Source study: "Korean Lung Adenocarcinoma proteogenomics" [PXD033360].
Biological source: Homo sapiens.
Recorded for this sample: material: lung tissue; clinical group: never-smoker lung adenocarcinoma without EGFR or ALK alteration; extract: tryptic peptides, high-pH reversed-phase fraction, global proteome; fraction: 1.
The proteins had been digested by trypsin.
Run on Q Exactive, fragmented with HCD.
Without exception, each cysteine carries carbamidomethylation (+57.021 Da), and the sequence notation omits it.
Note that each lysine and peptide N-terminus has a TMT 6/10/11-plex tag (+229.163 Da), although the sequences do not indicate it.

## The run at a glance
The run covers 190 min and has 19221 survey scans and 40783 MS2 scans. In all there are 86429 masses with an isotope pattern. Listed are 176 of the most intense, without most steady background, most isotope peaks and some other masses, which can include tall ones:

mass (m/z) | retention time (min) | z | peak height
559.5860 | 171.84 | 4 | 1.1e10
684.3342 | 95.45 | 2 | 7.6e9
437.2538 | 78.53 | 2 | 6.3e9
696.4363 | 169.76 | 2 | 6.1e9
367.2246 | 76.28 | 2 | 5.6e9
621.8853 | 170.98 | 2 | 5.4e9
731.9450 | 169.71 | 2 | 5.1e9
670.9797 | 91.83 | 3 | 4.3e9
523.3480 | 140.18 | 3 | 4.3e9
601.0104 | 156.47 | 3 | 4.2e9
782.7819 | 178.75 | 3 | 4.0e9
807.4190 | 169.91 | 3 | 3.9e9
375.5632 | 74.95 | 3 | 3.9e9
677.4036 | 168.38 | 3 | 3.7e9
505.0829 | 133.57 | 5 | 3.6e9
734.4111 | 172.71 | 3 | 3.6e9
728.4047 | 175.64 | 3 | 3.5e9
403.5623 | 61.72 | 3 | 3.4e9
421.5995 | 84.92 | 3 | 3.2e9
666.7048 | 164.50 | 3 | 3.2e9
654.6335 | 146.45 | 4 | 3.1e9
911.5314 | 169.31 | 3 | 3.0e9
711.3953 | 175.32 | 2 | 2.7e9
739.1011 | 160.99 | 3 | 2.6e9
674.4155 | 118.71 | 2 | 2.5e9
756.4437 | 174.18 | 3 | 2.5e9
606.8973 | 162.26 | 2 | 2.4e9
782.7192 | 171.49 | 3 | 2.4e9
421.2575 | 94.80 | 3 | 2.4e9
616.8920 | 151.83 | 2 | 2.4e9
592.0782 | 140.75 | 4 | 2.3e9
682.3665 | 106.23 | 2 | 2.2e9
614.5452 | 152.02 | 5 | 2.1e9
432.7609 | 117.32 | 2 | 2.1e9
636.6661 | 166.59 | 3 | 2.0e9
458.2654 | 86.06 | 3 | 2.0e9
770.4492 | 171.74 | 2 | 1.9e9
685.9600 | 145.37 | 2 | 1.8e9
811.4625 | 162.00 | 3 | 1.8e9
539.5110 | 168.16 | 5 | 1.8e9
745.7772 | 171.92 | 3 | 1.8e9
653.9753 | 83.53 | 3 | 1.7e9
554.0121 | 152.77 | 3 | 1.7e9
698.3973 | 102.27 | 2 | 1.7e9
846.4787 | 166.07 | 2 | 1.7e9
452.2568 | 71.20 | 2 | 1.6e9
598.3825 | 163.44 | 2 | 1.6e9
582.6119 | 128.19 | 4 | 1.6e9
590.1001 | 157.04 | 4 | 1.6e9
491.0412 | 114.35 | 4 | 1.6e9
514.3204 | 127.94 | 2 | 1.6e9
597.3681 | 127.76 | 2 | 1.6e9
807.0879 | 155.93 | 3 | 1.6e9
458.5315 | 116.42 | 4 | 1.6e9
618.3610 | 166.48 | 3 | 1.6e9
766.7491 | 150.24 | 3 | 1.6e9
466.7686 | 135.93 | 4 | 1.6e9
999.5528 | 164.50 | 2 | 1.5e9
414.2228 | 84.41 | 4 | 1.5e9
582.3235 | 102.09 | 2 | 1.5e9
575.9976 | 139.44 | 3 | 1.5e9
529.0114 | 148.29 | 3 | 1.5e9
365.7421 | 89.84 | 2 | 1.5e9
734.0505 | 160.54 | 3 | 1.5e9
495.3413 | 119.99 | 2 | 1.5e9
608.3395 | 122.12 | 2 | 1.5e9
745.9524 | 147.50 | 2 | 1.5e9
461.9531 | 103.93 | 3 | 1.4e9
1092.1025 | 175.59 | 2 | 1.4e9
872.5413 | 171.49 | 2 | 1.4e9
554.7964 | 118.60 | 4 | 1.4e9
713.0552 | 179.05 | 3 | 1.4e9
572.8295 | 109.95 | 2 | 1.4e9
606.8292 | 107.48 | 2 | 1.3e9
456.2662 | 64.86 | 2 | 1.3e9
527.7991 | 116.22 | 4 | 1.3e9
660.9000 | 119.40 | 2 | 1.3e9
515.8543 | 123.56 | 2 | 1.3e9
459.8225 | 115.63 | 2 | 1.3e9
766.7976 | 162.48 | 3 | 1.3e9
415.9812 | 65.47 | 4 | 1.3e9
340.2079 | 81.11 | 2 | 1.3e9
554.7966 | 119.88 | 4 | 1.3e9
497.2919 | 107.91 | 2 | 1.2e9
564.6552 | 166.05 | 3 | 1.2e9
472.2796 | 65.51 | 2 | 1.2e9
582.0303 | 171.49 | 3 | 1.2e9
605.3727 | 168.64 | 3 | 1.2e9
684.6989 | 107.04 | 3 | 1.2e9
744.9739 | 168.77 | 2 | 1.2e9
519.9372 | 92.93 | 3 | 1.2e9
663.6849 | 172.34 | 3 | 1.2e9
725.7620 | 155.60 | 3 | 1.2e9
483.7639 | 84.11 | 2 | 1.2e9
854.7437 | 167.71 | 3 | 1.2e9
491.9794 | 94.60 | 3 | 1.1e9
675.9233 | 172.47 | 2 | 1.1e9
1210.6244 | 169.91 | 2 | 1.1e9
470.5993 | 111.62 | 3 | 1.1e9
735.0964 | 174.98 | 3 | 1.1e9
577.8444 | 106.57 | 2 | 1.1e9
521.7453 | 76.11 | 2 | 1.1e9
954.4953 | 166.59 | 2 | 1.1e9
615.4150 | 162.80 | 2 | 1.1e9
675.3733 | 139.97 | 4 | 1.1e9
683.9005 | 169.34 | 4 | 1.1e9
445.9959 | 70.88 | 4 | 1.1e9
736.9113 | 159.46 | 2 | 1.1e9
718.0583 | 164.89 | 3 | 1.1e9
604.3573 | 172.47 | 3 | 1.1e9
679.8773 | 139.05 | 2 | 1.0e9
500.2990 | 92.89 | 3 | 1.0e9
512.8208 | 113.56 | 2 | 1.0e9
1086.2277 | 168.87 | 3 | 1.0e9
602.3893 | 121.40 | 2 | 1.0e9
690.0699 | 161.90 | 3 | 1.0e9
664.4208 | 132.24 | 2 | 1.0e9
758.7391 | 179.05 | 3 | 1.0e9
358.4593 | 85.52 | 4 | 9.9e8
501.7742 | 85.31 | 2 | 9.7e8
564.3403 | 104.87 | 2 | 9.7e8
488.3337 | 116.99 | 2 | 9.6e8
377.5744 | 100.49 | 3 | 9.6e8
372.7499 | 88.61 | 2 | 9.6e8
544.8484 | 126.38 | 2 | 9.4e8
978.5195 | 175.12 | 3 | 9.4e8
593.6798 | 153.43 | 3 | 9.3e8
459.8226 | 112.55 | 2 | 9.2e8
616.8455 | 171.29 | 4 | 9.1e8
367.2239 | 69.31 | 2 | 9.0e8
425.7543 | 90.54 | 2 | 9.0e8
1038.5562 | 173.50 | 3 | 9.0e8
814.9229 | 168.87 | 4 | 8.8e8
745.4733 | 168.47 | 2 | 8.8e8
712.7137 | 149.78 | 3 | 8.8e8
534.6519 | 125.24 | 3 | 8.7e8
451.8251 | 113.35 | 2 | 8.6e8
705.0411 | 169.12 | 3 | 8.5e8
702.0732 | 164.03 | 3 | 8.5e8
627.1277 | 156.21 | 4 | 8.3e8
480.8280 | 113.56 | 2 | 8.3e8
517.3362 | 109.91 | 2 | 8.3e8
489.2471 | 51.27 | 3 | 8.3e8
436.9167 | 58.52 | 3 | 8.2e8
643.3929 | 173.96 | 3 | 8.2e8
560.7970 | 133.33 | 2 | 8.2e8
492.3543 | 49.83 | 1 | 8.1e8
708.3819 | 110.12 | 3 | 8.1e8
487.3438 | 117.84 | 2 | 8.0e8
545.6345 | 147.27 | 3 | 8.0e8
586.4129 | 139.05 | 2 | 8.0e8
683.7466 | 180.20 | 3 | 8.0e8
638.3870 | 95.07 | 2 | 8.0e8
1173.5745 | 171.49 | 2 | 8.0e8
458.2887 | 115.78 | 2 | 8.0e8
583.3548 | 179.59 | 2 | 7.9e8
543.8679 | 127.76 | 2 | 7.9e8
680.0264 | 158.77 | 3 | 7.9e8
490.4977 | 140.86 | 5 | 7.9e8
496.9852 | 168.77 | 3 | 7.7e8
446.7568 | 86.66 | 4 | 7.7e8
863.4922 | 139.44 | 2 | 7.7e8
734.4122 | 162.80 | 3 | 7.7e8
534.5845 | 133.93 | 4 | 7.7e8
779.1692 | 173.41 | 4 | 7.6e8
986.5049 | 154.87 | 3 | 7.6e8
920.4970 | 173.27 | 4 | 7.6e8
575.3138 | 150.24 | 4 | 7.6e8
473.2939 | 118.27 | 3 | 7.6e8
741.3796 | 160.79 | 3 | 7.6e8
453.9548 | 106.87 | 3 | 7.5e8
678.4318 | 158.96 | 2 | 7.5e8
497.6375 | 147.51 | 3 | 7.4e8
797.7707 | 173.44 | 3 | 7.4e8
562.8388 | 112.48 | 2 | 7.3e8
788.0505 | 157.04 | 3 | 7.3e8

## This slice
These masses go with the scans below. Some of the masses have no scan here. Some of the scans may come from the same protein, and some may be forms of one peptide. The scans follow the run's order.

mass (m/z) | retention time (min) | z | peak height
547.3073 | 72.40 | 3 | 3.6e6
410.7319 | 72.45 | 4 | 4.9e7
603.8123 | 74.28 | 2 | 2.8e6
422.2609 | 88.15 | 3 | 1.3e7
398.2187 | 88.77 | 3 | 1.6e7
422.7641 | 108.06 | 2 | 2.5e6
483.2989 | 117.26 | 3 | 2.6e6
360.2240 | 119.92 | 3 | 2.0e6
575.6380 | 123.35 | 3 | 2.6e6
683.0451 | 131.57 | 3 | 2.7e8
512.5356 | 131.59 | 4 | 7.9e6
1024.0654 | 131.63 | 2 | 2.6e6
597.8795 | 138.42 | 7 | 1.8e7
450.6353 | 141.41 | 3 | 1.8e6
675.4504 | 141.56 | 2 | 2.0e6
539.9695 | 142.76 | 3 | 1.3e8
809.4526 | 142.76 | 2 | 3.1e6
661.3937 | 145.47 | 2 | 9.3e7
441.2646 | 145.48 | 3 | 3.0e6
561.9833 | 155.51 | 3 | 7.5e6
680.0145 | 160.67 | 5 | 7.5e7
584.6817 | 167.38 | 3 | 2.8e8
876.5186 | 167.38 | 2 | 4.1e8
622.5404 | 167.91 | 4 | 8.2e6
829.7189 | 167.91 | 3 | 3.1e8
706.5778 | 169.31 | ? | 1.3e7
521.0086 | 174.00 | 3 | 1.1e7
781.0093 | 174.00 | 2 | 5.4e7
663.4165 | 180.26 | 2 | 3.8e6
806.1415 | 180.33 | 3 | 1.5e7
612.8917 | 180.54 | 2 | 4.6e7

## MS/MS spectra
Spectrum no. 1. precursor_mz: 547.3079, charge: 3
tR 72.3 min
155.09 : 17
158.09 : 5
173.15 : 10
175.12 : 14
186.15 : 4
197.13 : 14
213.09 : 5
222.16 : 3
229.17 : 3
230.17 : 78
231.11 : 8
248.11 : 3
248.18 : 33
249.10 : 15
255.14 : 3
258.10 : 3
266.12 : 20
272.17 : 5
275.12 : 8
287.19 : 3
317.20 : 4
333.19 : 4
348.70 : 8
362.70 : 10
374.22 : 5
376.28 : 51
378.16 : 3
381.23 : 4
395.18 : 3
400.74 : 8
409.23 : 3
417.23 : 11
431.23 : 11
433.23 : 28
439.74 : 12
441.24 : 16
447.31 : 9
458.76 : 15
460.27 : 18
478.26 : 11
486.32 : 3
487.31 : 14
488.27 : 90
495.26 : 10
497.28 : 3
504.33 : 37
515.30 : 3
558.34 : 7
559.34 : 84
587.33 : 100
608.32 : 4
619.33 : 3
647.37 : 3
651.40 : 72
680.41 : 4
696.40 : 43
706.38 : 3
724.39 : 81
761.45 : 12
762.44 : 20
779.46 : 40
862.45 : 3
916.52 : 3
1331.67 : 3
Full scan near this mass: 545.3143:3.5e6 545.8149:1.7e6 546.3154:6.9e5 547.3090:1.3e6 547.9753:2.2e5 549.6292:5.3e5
Ranked matches:
- SGNVHHQFQK 99%
Peak identities: 230.17: whole tag, 266.12: internal HQ, 275.12: internal HH, 317.20: b1, 362.70: b5++, 374.22: b2, 376.28: y1, 431.23: b6++, 458.76: y5++, 460.27: a3, 486.32: y2-H2O, 487.31: y2-NH3, 488.27: b3, 495.26: b7++, 504.33: y2, 559.34: a4, 587.33: b4, 651.40: y3, 696.40: a5, 706.38: b5-H2O, 724.39: b5, 761.45: y4-H2O, 762.44: y4-NH3, 779.46: y4, 916.52: y5

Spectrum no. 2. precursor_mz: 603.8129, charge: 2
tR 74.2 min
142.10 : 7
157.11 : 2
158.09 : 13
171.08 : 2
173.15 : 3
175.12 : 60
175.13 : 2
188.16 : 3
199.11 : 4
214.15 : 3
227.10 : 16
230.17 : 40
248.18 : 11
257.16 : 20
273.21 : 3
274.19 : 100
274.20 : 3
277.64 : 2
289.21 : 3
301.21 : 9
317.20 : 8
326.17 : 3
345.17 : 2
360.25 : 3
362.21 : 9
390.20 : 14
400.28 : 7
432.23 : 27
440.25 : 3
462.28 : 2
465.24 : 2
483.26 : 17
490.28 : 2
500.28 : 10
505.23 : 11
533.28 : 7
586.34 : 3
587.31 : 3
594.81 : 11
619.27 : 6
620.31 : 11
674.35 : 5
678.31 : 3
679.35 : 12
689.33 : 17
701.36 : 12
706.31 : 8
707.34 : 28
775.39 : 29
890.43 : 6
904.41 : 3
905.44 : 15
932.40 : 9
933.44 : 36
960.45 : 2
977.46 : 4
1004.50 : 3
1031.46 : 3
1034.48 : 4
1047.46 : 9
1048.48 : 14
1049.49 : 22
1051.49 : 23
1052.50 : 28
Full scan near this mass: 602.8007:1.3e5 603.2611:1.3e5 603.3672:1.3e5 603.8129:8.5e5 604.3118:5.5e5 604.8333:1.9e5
Ranked matches:
- SDTSSPEVR 99%
Peak identities: 157.11: y1-H2O, 158.09: y1-NH3, 175.12: y1, 199.11: internal PE-CO, 227.10: internal PE, 230.17: whole tag, 257.16: y2-NH3, 274.19: y2, 289.21: a1, 317.20: b1, 326.17: internal PEV, 432.23: b2, 483.26: y4-NH3, 500.28: y4, 533.28: b3, 587.31: y5, 594.81: prec-H2O++, 620.31: b4, 674.35: y6, 679.35: a5, 689.33: b5-H2O, 707.34: b5, 775.39: y7, 890.43: y8, 905.44: a7, 933.44: b7

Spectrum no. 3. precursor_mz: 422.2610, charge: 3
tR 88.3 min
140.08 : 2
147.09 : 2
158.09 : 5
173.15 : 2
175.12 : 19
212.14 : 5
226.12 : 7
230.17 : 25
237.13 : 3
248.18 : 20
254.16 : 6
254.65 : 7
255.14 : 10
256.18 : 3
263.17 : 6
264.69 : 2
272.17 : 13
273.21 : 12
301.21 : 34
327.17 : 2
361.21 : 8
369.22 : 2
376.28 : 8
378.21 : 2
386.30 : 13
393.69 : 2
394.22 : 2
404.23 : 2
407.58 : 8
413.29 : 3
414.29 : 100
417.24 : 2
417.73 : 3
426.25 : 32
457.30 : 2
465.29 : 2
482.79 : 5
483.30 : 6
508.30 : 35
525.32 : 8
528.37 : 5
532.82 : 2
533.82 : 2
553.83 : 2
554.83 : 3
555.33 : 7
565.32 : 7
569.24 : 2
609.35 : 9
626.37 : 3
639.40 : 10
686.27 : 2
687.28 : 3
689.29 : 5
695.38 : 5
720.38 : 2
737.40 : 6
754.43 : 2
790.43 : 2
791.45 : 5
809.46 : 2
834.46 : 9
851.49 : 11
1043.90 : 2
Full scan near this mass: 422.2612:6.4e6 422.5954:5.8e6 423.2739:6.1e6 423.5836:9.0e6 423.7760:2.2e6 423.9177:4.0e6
Ranked matches:
- ALPQTPRPR 99%
Peak identities: 158.09: y1-NH3, 175.12: y1, 226.12: internal PQ, 230.17: whole tag, 254.16: y2-H2O, 254.65: y4-NH3++, 255.14: y2-NH3, 263.17: y4++, 272.17: y2, 273.21: a1, 301.21: b1, 327.17: internal PQT, 386.30: a2, 414.29: b2, 417.24: y7-H2O++, 417.73: y7-NH3++, 426.25: y7++, 482.79: y8++, 508.30: y4-NH3, 525.32: y4, 609.35: y5-NH3, 626.37: y5, 639.40: b4, 737.40: y6-NH3, 754.43: y6, 834.46: y7-NH3, 851.49: y7

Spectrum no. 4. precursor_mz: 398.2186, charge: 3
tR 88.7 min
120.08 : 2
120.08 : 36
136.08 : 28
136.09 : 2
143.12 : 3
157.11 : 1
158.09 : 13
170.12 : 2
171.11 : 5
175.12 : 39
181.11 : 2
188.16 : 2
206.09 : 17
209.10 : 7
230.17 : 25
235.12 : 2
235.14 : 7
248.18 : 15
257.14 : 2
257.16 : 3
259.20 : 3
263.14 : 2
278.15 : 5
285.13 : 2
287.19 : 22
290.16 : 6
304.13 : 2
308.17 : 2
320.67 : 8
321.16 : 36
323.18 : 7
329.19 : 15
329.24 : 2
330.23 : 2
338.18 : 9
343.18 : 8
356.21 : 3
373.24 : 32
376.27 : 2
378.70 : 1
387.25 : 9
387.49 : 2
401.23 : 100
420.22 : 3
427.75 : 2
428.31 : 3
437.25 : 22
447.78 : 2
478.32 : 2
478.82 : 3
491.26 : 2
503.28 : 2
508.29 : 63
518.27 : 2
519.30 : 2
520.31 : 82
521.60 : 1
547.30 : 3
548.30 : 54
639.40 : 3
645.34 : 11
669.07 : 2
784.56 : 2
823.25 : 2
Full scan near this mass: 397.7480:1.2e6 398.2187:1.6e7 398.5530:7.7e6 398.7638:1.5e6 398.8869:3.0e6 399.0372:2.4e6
Ranked matches:
- GNFHAVYR 99%
Peak identities: 120.08: immonium F, 136.08: immonium Y, 143.12: internal AV-CO, 157.11: y1-H2O, 158.09: y1-NH3, 171.11: internal AV, 175.12: y1, 181.11: internal HA-CO, 209.10: internal HA, 230.17: whole tag, 235.14: internal VY-CO, 257.14: internal FH-CO, 259.20: a1, 263.14: internal VY, 285.13: internal FH, 287.19: b1, 308.17: internal HAV, 321.16: y2-NH3, 323.18: y5++, 338.18: y2, 343.18: b4++, 373.24: a2, 378.70: b5++, 401.23: b2, 420.22: y3-NH3, 437.25: y3, 491.26: y4-NH3, 508.29: y4, 520.31: a3, 548.30: b3, 645.34: y5

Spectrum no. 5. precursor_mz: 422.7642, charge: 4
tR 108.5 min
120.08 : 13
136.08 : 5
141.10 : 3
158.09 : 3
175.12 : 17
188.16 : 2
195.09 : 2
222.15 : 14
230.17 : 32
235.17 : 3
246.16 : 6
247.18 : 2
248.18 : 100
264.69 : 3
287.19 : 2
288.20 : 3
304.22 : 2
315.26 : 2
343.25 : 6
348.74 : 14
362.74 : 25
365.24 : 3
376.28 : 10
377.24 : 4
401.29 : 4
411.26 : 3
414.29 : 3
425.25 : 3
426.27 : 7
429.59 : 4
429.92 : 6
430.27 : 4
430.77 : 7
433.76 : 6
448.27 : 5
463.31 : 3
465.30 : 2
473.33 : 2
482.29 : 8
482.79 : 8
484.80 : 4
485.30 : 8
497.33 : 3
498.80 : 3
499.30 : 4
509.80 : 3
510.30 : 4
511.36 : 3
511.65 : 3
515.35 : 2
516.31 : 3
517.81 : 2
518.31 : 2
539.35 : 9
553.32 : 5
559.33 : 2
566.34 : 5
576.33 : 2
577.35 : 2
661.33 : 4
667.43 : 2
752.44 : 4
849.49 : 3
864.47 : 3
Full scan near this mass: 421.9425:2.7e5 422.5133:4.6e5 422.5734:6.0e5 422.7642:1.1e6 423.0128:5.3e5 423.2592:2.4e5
Ranked matches:
- GRLPAPPPRDLLR with an M+1 precursor 99%
Peak identities: 158.09: y1-NH3, 175.12: y1, 222.15: b2++, 230.17: whole tag, 287.19: b1, 288.20: y2, 362.74: b5++, 401.29: y3, 411.26: b6++, 425.25: y7-NH3++, 426.27: b2-NH3, 429.59: b10+++, 429.92: b10+++ 13C, 433.76: y7++, 482.29: y8++, 482.79: y8++ 13C, 516.31: y4, 517.81: y9++, 518.31: y9++ 13C, 539.35: b3-NH3, 566.34: y10++, 752.44: y6-NH3, 849.49: y7-NH3

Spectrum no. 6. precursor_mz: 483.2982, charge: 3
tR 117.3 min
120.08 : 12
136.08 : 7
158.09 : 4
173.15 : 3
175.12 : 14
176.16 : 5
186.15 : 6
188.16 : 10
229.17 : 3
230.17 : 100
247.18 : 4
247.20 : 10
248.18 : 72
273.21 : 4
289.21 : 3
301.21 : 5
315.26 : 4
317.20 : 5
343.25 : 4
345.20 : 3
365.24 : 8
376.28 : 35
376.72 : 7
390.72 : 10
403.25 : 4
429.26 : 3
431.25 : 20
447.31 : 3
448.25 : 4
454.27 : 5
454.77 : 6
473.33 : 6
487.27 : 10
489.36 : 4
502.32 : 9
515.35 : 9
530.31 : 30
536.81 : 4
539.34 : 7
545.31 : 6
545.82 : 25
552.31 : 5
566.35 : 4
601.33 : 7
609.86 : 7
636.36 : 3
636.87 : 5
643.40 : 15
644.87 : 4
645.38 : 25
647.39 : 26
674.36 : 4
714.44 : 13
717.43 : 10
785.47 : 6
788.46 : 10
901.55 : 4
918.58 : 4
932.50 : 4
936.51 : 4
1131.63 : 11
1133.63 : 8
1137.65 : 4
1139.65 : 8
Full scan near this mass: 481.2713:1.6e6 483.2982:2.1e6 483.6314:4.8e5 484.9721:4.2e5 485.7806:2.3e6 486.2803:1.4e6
Ranked matches:
- SNVLAAMRK 99%
Peak identities: 230.17: whole tag, 289.21: a1, 317.20: b1, 376.28: y1, 403.25: y5++, 431.25: b2, 502.32: a3, 515.35: y2-NH3, 530.31: b3, 536.81: b8++, 566.35: y8++, 643.40: b4, 714.44: b5, 717.43: y4-NH3, 785.47: b6, 788.46: y5-NH3, 901.55: y6-NH3, 918.58: y6

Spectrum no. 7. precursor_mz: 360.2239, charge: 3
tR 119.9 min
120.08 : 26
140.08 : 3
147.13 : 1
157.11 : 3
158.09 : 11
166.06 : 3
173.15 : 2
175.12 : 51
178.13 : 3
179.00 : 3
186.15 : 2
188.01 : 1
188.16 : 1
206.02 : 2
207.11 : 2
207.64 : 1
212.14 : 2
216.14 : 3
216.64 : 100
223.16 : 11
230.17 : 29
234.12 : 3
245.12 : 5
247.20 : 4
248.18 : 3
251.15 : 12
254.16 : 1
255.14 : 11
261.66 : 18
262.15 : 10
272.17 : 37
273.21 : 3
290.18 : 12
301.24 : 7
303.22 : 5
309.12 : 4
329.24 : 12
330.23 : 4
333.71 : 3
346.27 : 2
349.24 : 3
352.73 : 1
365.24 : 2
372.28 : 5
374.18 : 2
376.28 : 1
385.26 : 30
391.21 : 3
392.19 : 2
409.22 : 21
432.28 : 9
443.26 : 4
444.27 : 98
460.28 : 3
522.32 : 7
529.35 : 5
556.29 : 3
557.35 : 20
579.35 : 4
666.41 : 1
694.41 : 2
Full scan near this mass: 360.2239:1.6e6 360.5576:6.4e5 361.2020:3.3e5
Ranked matches:
- VDLHLPR 99%
Peak identities: 157.11: y1-H2O, 158.09: y1-NH3, 175.12: y1, 223.16: internal LH-CO, 230.17: whole tag, 251.15: internal LH, 254.16: y2-H2O, 255.14: y2-NH3, 261.66: y4++, 272.17: y2, 301.24: a1, 329.24: b1, 385.26: y3, 444.27: b2, 522.32: y4, 529.35: a3, 557.35: b3, 666.41: a4, 694.41: b4

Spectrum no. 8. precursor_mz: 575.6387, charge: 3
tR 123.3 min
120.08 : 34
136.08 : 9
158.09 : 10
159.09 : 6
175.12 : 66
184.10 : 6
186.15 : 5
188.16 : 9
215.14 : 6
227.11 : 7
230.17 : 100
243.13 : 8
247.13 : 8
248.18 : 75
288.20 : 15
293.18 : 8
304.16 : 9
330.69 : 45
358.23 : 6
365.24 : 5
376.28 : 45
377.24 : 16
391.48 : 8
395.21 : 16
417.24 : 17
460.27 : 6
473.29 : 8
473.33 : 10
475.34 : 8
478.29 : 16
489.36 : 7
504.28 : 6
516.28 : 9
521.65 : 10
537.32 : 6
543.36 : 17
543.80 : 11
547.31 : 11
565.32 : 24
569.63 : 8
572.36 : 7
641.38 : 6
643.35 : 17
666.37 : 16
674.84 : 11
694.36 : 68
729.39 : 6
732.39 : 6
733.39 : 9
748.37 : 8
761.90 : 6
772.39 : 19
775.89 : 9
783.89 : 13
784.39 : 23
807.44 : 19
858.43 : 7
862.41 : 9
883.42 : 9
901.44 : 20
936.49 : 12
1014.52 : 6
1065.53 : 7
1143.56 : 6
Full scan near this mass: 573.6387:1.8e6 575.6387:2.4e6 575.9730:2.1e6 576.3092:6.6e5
Ranked matches:
- FTSELEESRLER 99%
Peak identities: 120.08: immonium F, 158.09: y1-NH3, 175.12: y1, 215.14: internal EL-CO, 230.17: whole tag, 243.13: internal EL, 304.16: y2, 330.69: y5++, 377.24: b1, 395.21: y6++, 417.24: y3, 460.27: b2-H2O, 478.29: b2, 516.28: y8++, 537.32: a3, 547.31: b3-H2O, 565.32: b3, 569.63: prec-H2O+++, 643.35: y5-NH3, 666.37: a4, 674.84: y11++, 694.36: b4, 772.39: y6-NH3, 775.89: b11++, 807.44: b5, 901.44: y7-NH3, 936.49: b6, 1014.52: y8-NH3, 1065.53: b7, 1143.56: y9-NH3

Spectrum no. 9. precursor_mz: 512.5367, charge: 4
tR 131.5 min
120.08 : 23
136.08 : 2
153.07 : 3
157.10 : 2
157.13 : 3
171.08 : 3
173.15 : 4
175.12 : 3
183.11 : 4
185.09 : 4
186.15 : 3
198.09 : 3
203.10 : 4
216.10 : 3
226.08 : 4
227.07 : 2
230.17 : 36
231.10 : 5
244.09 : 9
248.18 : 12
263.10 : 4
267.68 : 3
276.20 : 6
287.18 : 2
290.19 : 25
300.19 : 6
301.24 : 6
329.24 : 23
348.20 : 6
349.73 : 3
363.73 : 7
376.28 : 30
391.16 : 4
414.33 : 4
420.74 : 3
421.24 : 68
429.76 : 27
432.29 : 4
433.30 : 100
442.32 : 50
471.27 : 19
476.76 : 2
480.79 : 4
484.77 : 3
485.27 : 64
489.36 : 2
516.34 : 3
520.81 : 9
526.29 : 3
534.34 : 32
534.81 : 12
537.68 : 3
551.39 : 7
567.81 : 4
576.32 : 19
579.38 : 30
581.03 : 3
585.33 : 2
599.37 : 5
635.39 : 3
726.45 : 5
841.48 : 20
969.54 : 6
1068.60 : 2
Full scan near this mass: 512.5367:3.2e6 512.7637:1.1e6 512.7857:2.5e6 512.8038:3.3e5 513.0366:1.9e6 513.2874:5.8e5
Ranked matches:
- VLHFDQVTENTTGK 99%
Peak identities: 120.08: immonium F, 185.09: internal TT-H2O, 198.09: internal NT-H2O, 203.10: internal TT, 216.10: internal NT, 230.17: whole tag, 231.10: internal TE, 244.09: internal DQ, 263.10: internal FD, 267.68: y3++, 290.19: b3++, 301.24: a1, 329.24: b1, 363.73: b4++, 376.28: y1, 391.16: internal FDQ, 414.33: a2, 421.24: b5++, 433.30: y2, 442.32: b2, 476.76: b6-NH3++, 485.27: b6++, 516.34: y3-H2O, 526.29: b7-NH3++, 534.34: y3, 534.81: b7++, 551.39: a3, 576.32: b8-H2O++, 579.38: b3, 585.33: b8++, 635.39: y4, 726.45: b4, 841.48: b5, 969.54: b6, 1068.60: b7

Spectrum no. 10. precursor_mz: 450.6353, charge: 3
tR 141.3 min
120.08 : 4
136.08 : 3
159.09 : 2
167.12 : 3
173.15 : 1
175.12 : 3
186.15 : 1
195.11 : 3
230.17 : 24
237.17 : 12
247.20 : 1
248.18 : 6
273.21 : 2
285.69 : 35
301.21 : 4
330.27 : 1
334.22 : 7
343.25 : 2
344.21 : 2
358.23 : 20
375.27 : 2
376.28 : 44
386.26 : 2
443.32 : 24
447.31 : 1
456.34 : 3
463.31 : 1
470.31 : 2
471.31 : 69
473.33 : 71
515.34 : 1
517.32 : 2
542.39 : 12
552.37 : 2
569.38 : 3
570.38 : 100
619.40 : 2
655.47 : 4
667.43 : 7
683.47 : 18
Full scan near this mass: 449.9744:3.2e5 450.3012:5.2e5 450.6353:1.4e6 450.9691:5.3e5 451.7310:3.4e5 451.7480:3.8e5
Ranked matches:
- AGLVLPPPK 99%
Peak identities: 167.12: internal PP-CO, 195.11: internal PP, 230.17: whole tag, 237.17: y2++, 273.21: a1, 285.69: y3++, 301.21: b1, 334.22: y4++, 358.23: b2, 376.28: y1, 443.32: a3, 471.31: b3, 473.33: y2, 542.39: a4, 552.37: b4-H2O, 570.38: b4, 655.47: a5, 667.43: y4, 683.47: b5

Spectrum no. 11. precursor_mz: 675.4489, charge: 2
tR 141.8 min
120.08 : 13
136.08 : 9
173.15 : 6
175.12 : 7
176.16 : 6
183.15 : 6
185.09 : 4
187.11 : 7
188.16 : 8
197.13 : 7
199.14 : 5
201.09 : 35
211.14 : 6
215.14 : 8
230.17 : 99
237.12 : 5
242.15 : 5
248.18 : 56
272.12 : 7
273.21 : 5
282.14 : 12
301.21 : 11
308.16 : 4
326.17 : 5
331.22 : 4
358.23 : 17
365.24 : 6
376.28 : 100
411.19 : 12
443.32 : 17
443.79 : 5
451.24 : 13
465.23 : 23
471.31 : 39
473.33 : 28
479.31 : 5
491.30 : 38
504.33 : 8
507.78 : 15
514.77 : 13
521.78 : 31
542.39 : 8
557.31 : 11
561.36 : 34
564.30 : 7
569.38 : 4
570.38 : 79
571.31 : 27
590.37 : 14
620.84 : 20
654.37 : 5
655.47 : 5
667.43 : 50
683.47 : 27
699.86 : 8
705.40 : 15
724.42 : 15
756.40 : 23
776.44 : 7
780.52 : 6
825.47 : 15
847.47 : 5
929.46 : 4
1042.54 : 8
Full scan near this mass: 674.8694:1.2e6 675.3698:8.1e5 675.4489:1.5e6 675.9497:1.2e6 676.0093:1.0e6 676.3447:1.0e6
Same neutral mass as scan 10, in a different charge state and at about the same time. Recurring here: that scan's b1, b2, b3, b4, b5, y1, y2 and y4.
Ranked matches:
- AGLVLPPPK 99%
Peak identities: 230.17: whole tag, 273.21: a1, 301.21: b1, 358.23: b2, 376.28: y1, 443.32: a3, 471.31: b3, 473.33: y2, 542.39: a4, 570.38: b4, 655.47: a5, 667.43: y4, 683.47: b5, 780.52: b6

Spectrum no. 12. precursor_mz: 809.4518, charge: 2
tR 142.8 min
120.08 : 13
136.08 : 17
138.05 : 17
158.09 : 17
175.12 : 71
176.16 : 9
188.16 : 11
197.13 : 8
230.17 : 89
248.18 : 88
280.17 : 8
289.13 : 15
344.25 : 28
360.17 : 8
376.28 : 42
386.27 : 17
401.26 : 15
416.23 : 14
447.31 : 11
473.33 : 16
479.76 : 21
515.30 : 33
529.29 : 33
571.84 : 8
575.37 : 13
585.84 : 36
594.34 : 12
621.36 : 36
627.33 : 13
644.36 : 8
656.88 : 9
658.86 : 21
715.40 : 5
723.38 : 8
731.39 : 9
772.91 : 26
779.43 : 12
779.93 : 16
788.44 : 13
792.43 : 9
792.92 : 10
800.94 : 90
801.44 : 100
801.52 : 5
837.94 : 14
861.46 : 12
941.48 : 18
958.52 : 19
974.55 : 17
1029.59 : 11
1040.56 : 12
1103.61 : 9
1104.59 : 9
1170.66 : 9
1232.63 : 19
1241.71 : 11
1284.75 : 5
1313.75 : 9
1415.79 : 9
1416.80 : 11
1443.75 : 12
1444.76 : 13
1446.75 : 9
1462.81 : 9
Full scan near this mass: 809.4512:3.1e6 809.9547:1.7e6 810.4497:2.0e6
Ranked matches:
- REELSNVLAAMR 99%
Peak identities: 158.09: y1-NH3, 175.12: y1, 230.17: whole tag, 289.13: y2-NH3, 360.17: y3-NH3, 386.27: b1, 479.76: b6++, 529.29: b7++, 585.84: b8++, 621.36: b9++, 627.33: b3-NH3, 644.36: b3, 656.88: b10++, 800.94: prec-NH3++, 801.44: prec-NH3++ 13C, 861.46: y8, 941.48: b6-NH3, 958.52: b6, 974.55: y9, 1040.56: b7-NH3, 1170.66: b8, 1232.63: y11, 1241.71: b9

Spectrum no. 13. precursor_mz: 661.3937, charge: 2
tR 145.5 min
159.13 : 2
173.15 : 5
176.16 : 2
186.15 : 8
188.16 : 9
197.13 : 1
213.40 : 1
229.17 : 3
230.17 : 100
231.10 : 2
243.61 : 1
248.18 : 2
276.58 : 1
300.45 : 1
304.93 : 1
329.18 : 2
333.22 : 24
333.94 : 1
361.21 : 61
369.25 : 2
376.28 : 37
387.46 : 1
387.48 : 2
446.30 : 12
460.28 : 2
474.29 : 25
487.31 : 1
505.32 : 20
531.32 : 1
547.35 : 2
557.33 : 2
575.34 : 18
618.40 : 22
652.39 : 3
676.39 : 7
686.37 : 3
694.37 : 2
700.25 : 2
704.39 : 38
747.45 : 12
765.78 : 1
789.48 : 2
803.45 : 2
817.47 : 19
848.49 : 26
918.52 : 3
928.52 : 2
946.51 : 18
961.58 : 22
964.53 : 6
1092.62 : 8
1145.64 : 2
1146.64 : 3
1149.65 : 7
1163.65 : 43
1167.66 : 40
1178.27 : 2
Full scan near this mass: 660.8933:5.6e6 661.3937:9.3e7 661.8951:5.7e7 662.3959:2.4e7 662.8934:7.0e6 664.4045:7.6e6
Ranked matches:
- MLTELEK 99%
Peak identities: 230.17: whole tag, 231.10: internal TE, 333.22: a1, 361.21: b1, 376.28: y1, 446.30: a2, 474.29: b2, 487.31: y2-H2O, 505.32: y2, 547.35: a3, 557.33: b3-H2O, 575.34: b3, 618.40: y3, 652.39: prec-H2O++, 676.39: a4, 686.37: b4-H2O, 704.39: b4, 747.45: y4, 789.48: a5, 817.47: b5, 848.49: y5, 918.52: a6, 946.51: b6, 961.58: y6

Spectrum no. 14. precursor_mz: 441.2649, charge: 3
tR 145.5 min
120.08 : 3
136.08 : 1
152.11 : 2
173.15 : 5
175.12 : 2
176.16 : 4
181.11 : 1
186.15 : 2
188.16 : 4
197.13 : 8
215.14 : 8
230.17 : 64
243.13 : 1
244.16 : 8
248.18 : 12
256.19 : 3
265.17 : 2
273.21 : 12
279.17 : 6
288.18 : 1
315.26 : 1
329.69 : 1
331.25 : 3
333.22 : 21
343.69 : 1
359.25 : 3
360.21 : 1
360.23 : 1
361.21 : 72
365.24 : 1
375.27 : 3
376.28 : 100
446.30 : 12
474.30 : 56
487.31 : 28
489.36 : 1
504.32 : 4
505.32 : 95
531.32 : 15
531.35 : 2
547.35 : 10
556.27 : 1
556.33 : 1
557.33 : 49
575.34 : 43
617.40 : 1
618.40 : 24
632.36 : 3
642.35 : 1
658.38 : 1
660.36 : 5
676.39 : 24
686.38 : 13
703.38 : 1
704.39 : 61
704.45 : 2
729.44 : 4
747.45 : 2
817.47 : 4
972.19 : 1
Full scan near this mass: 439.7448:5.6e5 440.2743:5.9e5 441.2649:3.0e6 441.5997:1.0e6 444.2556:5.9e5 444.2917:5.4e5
Same neutral mass as scan 13, in a different charge state and at about the same time. Shared peaks include scan 13's b2, b3, b4, b5, y1, y2, y3 and y4.
Ranked matches:
- MLTELEK 99%
Peak identities: 197.13: internal LT-H2O, 215.14: internal LT, 230.17: whole tag, 243.13: internal EL, 244.16: y2-H2O++, 333.22: a1, 359.25: y1-NH3, 361.21: b1, 376.28: y1, 446.30: a2, 474.30: b2, 487.31: y2-H2O, 505.32: y2, 547.35: a3, 557.33: b3-H2O, 575.34: b3, 618.40: y3, 676.39: a4, 686.38: b4-H2O, 704.39: b4, 729.44: y4-H2O, 747.45: y4, 817.47: b5

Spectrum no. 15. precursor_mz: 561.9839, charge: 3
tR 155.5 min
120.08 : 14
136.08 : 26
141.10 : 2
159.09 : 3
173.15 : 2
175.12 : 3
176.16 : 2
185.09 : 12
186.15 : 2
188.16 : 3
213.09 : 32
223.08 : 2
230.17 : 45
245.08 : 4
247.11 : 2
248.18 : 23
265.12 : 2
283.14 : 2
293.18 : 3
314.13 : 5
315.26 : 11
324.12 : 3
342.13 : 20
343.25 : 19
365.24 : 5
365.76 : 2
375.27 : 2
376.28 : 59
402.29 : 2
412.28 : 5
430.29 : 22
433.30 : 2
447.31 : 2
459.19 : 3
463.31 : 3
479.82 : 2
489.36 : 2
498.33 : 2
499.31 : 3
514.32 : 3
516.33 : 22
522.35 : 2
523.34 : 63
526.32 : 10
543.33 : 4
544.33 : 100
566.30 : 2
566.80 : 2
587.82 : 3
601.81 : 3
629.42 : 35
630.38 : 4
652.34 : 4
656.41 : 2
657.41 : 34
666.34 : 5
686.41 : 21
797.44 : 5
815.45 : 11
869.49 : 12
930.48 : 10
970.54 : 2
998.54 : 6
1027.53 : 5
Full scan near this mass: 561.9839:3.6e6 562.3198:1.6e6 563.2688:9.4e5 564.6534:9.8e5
Ranked matches:
- ISNIPDEYFK 99%
Peak identities: 120.08: immonium F, 136.08: immonium Y, 185.09: internal PD-CO, 213.09: internal PD, 230.17: whole tag, 245.08: internal DE, 315.26: a1, 324.12: internal PDE-H2O, 342.13: internal PDE, 343.25: b1, 376.28: y1, 402.29: a2, 412.28: b2-H2O, 430.29: b2, 516.33: a3, 523.34: y2, 526.32: b3-H2O, 544.33: b3, 629.42: a4, 657.41: b4, 686.41: y3, 797.44: y4-H2O, 815.45: y4, 869.49: b6, 930.48: y5, 970.54: a7, 998.54: b7, 1027.53: y6

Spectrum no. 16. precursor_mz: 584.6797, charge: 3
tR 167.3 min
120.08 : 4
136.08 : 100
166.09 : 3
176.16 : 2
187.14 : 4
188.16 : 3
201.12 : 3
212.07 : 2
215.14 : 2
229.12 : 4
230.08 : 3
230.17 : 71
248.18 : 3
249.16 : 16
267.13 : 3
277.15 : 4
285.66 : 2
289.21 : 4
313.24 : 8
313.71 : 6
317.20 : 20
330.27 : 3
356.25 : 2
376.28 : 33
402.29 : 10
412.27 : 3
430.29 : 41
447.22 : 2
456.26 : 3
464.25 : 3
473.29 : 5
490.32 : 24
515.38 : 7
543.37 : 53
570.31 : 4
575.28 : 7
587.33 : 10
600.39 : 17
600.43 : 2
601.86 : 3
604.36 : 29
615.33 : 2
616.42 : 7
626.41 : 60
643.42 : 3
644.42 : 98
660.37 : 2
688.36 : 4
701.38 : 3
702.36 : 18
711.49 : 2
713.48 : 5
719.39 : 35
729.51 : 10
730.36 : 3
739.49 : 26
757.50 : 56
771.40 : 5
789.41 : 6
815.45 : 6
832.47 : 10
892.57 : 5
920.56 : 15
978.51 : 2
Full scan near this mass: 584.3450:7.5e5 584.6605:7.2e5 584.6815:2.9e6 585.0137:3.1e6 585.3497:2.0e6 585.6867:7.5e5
Ranked matches:
- SLLTLYLDNNK 99%
Peak identities: 136.08: immonium Y, 187.14: internal LT-CO, 201.12: internal LD-CO, 215.14: internal LT, 229.12: internal LD, 230.08: internal DN, 230.17: whole tag, 249.16: internal LY-CO, 277.15: internal LY, 289.21: a1, 317.20: b1, 376.28: y1, 402.29: a2, 412.27: b2-H2O, 430.29: b2, 473.29: y2-NH3, 490.32: y2, 515.38: a3, 543.37: b3, 587.33: y3-NH3, 604.36: y3, 616.42: a4, 626.41: b4-H2O, 644.42: b4, 701.38: y4-H2O, 702.36: y4-NH3, 719.39: y4, 729.51: a5, 739.49: b5-H2O, 757.50: b5, 815.45: y5-NH3, 832.47: y5, 892.57: a6, 920.56: b6, 978.51: y6-NH3

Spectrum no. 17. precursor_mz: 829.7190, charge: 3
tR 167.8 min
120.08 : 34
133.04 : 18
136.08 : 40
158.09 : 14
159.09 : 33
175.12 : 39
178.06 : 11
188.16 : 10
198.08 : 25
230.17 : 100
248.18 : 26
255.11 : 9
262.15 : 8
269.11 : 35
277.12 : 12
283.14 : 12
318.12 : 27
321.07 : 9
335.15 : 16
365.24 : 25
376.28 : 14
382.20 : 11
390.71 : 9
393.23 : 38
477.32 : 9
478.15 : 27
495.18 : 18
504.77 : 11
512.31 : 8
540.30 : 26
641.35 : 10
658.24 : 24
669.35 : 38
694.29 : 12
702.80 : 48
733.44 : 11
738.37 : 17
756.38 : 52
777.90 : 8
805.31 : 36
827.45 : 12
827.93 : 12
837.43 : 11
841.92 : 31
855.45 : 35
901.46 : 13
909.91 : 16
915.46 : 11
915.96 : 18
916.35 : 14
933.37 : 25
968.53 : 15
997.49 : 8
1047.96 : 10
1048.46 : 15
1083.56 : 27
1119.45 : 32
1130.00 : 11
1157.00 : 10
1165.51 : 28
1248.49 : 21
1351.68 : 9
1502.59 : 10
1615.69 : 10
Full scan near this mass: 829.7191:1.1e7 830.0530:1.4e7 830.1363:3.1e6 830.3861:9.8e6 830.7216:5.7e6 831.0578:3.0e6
Ranked matches:
- YFESVLDREWQFYCCR 99%
Peak identities: 120.08: immonium F, 133.04: immonium C(cam), 136.08: immonium Y, 158.09: y1-NH3, 159.09: immonium W, 175.12: y1, 230.17: whole tag, 277.12: internal FE, 318.12: y2-NH3, 321.07: internal CC, 335.15: y2, 365.24: a1, 393.23: b1, 478.15: y3-NH3, 495.18: y3, 512.31: a2, 540.30: b2, 641.35: a3, 658.24: y4, 669.35: b3, 694.29: y9-NH3++, 702.80: y9++, 738.37: b4-H2O, 756.38: b4, 777.90: b10++, 805.31: y5, 827.45: a5, 837.43: b5-H2O, 841.92: b11++, 855.45: b5, 909.91: y13++, 915.46: b12++, 915.96: b12++ 13C, 916.35: y6-NH3, 933.37: y6, 968.53: b6, 1047.96: y15++, 1048.46: y15++ 13C, 1083.56: b7, 1119.45: y7, 1248.49: y8, 1351.68: b9-NH3, 1502.59: y10-NH3, 1615.69: y11-NH3

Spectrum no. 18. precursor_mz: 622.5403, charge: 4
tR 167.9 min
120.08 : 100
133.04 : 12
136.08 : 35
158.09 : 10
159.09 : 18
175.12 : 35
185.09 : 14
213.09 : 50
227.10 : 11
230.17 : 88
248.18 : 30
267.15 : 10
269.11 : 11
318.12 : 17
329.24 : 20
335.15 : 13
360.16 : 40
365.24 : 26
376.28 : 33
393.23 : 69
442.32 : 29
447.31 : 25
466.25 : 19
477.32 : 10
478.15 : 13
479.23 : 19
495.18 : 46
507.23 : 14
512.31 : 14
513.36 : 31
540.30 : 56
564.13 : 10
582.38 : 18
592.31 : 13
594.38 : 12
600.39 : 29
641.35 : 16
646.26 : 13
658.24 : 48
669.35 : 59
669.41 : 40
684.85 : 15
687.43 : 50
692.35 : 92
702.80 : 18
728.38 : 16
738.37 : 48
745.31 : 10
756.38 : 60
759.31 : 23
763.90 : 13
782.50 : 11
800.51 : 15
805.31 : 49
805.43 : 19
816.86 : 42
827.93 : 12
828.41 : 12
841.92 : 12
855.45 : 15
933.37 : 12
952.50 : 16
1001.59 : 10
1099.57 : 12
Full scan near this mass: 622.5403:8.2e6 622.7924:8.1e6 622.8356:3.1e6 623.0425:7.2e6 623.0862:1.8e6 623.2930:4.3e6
The same neutral mass as scan 17, at another charge and at about the same time. Shared peaks include that scan's b11++, y1, y2, y3, y4, y5, y6 and y9++.
Ranked matches:
- YFESVLDREWQFYCCR 99%
Peak identities: 120.08: immonium F, 133.04: immonium C(cam), 136.08: immonium Y, 158.09: y1-NH3, 159.09: immonium W, 175.12: y1, 230.17: whole tag, 318.12: y2-NH3, 335.15: y2, 365.24: a1, 393.23: b1, 478.15: y3-NH3, 495.18: y3, 512.31: a2, 540.30: b2, 641.35: a3, 658.24: y4, 669.35: b3, 684.85: b9++, 702.80: y9++, 728.38: a4, 738.37: b4-H2O, 756.38: b4, 805.31: y5, 816.86: y11++, 841.92: b11++, 855.45: b5, 933.37: y6

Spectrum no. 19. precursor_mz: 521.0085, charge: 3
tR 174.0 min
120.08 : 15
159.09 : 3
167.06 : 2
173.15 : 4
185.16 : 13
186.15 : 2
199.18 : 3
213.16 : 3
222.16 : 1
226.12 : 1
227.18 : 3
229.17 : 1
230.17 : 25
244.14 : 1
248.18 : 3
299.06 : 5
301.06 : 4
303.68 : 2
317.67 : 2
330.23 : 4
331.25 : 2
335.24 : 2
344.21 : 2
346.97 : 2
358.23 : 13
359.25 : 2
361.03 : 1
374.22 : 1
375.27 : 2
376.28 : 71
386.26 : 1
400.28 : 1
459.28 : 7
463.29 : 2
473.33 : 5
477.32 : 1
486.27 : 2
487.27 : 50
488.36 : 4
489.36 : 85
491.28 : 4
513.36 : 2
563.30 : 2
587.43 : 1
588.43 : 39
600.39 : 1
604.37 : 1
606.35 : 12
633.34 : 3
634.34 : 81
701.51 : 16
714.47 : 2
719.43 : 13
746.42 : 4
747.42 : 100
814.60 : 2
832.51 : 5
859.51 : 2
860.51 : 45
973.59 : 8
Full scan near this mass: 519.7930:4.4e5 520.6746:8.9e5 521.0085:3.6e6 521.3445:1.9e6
Ranked matches:
- QEFLILVIK 99%
Peak identities: 120.08: immonium F, 185.16: internal LV-CO, 199.18: internal LI-CO, 213.16: internal LV, 227.18: internal LI, 230.17: whole tag, 330.23: a1, 358.23: b1, 359.25: y1-NH3, 376.28: y1, 459.28: a2, 487.27: b2, 489.36: y2, 588.43: y3, 606.35: a3, 634.34: b3, 701.51: y4, 747.42: b4, 814.60: y5, 832.51: a5, 860.51: b5, 973.59: b6

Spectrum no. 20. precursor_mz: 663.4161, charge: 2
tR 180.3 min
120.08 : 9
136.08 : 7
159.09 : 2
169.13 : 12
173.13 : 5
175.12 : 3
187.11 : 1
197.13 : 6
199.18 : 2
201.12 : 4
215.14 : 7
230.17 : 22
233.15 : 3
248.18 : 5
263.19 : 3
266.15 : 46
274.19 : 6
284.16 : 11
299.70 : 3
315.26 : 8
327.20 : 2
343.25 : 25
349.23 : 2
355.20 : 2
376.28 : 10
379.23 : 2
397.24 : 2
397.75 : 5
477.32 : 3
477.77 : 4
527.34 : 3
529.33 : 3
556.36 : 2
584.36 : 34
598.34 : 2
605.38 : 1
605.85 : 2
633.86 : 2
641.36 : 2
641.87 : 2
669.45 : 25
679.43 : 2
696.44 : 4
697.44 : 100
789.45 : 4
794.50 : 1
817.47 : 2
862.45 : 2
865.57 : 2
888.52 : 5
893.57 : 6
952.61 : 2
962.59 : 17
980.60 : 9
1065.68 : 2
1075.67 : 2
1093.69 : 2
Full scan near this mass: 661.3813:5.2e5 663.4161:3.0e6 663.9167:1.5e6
Ranked matches:
- LPSGLPVSLLT 99%
Peak identities: 169.13: internal PV-CO, 173.13: internal SL-CO, 187.11: internal VS, 197.13: internal PV, 201.12: internal SL, 215.14: y2-H2O, 230.17: whole tag, 233.15: y2, 266.15: internal PVS-H2O, 284.16: internal PVS, 315.26: a1, 343.25: b1, 355.20: internal PSGL, 397.24: internal LPVS, 527.34: b3, 556.36: a4, 584.36: b4, 669.45: a5, 679.43: b5-H2O, 697.44: b5, 794.50: b6, 865.57: a7, 893.57: b7, 952.61: a8, 962.59: b8-H2O, 980.60: b8, 1065.68: a9, 1075.67: b9-H2O, 1093.69: b9

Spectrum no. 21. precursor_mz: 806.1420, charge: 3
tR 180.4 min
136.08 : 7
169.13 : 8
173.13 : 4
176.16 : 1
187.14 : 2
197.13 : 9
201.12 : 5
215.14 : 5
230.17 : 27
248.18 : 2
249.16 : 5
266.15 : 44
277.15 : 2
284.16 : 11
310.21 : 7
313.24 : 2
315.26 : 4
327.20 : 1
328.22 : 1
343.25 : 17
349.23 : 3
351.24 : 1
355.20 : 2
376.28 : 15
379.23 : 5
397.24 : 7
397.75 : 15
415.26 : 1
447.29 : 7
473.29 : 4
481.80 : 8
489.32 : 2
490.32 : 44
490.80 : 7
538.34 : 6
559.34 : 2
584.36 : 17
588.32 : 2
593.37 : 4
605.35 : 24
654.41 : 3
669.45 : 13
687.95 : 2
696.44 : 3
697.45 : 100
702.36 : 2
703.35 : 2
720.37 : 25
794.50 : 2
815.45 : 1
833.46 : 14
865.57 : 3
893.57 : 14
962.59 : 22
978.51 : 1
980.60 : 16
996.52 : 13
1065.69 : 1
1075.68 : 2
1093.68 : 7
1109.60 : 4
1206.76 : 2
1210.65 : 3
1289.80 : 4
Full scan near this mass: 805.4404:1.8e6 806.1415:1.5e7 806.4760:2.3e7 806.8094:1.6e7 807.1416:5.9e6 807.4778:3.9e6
Against scan 20, this peptide measures about 1090.59 Da heavier. Shared peaks include that scan's b1, b4, b5, b6, b7, b8 and b9.
Ranked matches:
- LPSGLPVSLLTLYLDN[Deamidated]NK 99%
Peak identities: 136.08: immonium Y, 169.13: internal PV-CO, 173.13: internal SL-CO, 187.14: internal LT-CO, 197.13: internal PV, 201.12: internal SL, 215.14: internal LT, 230.17: whole tag, 249.16: internal LY-CO, 266.15: internal PVS-H2O, 277.15: internal LY, 284.16: internal PVS, 310.21: internal LPV, 315.26: a1, 328.22: internal LLT, 343.25: b1, 355.20: internal PSGL, 376.28: y1, 397.24: internal LPVS, 415.26: internal SLLT, 473.29: y2-NH3, 490.32: y2, 584.36: b4, 588.32: y3-NH3, 605.35: y3, 669.45: a5, 697.45: b5, 702.36: y4-H2O, 703.35: y4-NH3, 720.37: y4, 794.50: b6, 815.45: y5-H2O, 833.46: y5, 865.57: a7, 893.57: b7, 962.59: b8-H2O, 978.51: y6-H2O, 980.60: b8, 996.52: y6, 1065.69: a9, 1075.68: b9-H2O, 1093.68: b9, 1109.60: y7, 1206.76: b10, 1210.65: y8, 1289.80: b11-H2O

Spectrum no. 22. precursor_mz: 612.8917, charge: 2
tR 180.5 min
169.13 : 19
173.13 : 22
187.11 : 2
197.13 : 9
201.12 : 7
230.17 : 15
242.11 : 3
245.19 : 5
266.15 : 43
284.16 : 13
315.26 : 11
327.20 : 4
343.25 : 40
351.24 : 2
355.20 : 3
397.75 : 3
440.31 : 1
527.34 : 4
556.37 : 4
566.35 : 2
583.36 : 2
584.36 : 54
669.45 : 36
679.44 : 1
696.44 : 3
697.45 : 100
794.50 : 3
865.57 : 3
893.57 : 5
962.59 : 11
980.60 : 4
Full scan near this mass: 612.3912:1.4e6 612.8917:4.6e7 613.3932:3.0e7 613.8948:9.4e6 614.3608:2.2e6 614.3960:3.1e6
Compared with scan 20, this peptide measures about 101.05 Da lighter. Shared peaks include that scan's b1, b3, b4, b5, b6, b7 and b8.
Ranked matches:
- LPSGLPVSLL 99%
Peak identities: 169.13: internal PV-CO, 173.13: internal SL-CO, 187.11: internal VS, 197.13: internal PV, 201.12: internal SL, 230.17: whole tag, 242.11: internal PSG, 245.19: y2, 266.15: internal PVS-H2O, 284.16: internal PVS, 315.26: a1, 343.25: b1, 355.20: internal PSGL, 440.31: b2, 527.34: b3, 556.37: a4, 566.35: b4-H2O, 584.36: b4, 669.45: a5, 679.44: b5-H2O, 697.45: b5, 794.50: b6, 865.57: a7, 893.57: b7, 962.59: b8-H2O, 980.60: b8

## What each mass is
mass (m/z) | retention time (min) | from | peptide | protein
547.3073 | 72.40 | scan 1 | SGNVHHQFQK | SERPINB3 (or a close relative)
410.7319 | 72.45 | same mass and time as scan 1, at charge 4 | SGNVHHQFQK | SERPINB3 (or a close relative)
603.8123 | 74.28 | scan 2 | SDTSSPEVR | SRRM2
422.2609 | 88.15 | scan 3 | ALPQTPRPR | SRRM2
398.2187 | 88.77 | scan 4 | GNFHAVYR | S100A8
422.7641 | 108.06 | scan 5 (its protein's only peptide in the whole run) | GRLPAPPPRDLLR with an M+1 precursor | TCIRG1 (rests on one peptide)
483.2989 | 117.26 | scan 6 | SNVLAAMRK | RPL36
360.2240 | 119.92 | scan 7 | VDLHLPR | SERPINB3 (or a close relative)
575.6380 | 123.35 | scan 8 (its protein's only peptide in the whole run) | FTSELEESRLER | SIPA1L2 (rests on one peptide)
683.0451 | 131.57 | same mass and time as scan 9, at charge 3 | VLHFDQVTENTTGK | SERPINB3
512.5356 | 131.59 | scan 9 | VLHFDQVTENTTGK | SERPINB3
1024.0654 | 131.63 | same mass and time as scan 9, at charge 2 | VLHFDQVTENTTGK | SERPINB3
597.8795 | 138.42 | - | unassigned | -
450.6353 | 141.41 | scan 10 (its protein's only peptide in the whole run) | AGLVLPPPK | TCIRG1 (rests on one peptide)
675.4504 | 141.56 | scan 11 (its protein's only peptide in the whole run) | AGLVLPPPK | TCIRG1 (rests on one peptide)
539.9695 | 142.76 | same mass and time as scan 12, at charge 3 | REELSNVLAAMR | RPL36
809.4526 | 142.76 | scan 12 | REELSNVLAAMR | RPL36
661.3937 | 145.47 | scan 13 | MLTELEK | S100A8
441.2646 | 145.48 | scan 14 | MLTELEK | S100A8
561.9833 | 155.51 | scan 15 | ISNIPDEYFK | LUM
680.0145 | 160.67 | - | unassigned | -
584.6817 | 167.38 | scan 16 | SLLTLYLDNNK | LUM
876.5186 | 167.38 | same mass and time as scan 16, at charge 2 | SLLTLYLDNNK | LUM
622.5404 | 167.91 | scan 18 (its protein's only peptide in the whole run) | YFESVLDREWQFYCCR | DPT (rests on one peptide)
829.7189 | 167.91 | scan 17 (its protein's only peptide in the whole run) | YFESVLDREWQFYCCR | DPT (rests on one peptide)
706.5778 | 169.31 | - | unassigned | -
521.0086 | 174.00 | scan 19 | QEFLILVIK | S100A8
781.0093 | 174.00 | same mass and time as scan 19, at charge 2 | QEFLILVIK | S100A8
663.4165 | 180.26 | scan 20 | LPSGLPVSLLT | LUM
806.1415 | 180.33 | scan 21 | LPSGLPVSLLTLYLDN[Deamidated]NK | LUM
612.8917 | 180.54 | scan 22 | LPSGLPVSLL | LUM

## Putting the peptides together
- Scans 1, 7 and 9: 3 peptides of Serpin B3 (SERPINB3, P29508). These scans cover residues 56-69, 78-87 and 280-286 of its 390 residues. 2 of the peptides could also come from a close relative.
- Scans 2 and 3: 2 peptides of Serine/arginine repetitive matrix protein 2 (SRRM2, Q9UQ35). These scans cover residues 1069-1077 and 1488-1496 of its 2752 residues.
- Scans 4, 13, 14 and 19: 3 peptides of Protein S100-A8 (S100A8, P05109). These scans cover residues 1-7, 24-31 and 69-77 of its 93 residues.
- Scans 5, 10 and 11: 2 peptides of V-type proton ATPase 116 kDa subunit a 3 (TCIRG1, Q13488). These scans cover residues 75-96 of its 830 residues.
- Scans 6 and 12: 2 peptides of Large ribosomal subunit protein eL36 (RPL36, Q9Y3U8). These scans cover residues 87-99 of its 105 residues.
- Scans 15, 16, 20, 21 and 22: 5 peptides of Lumican (LUM, P51884). These scans cover residues 199-226 of its 338 residues.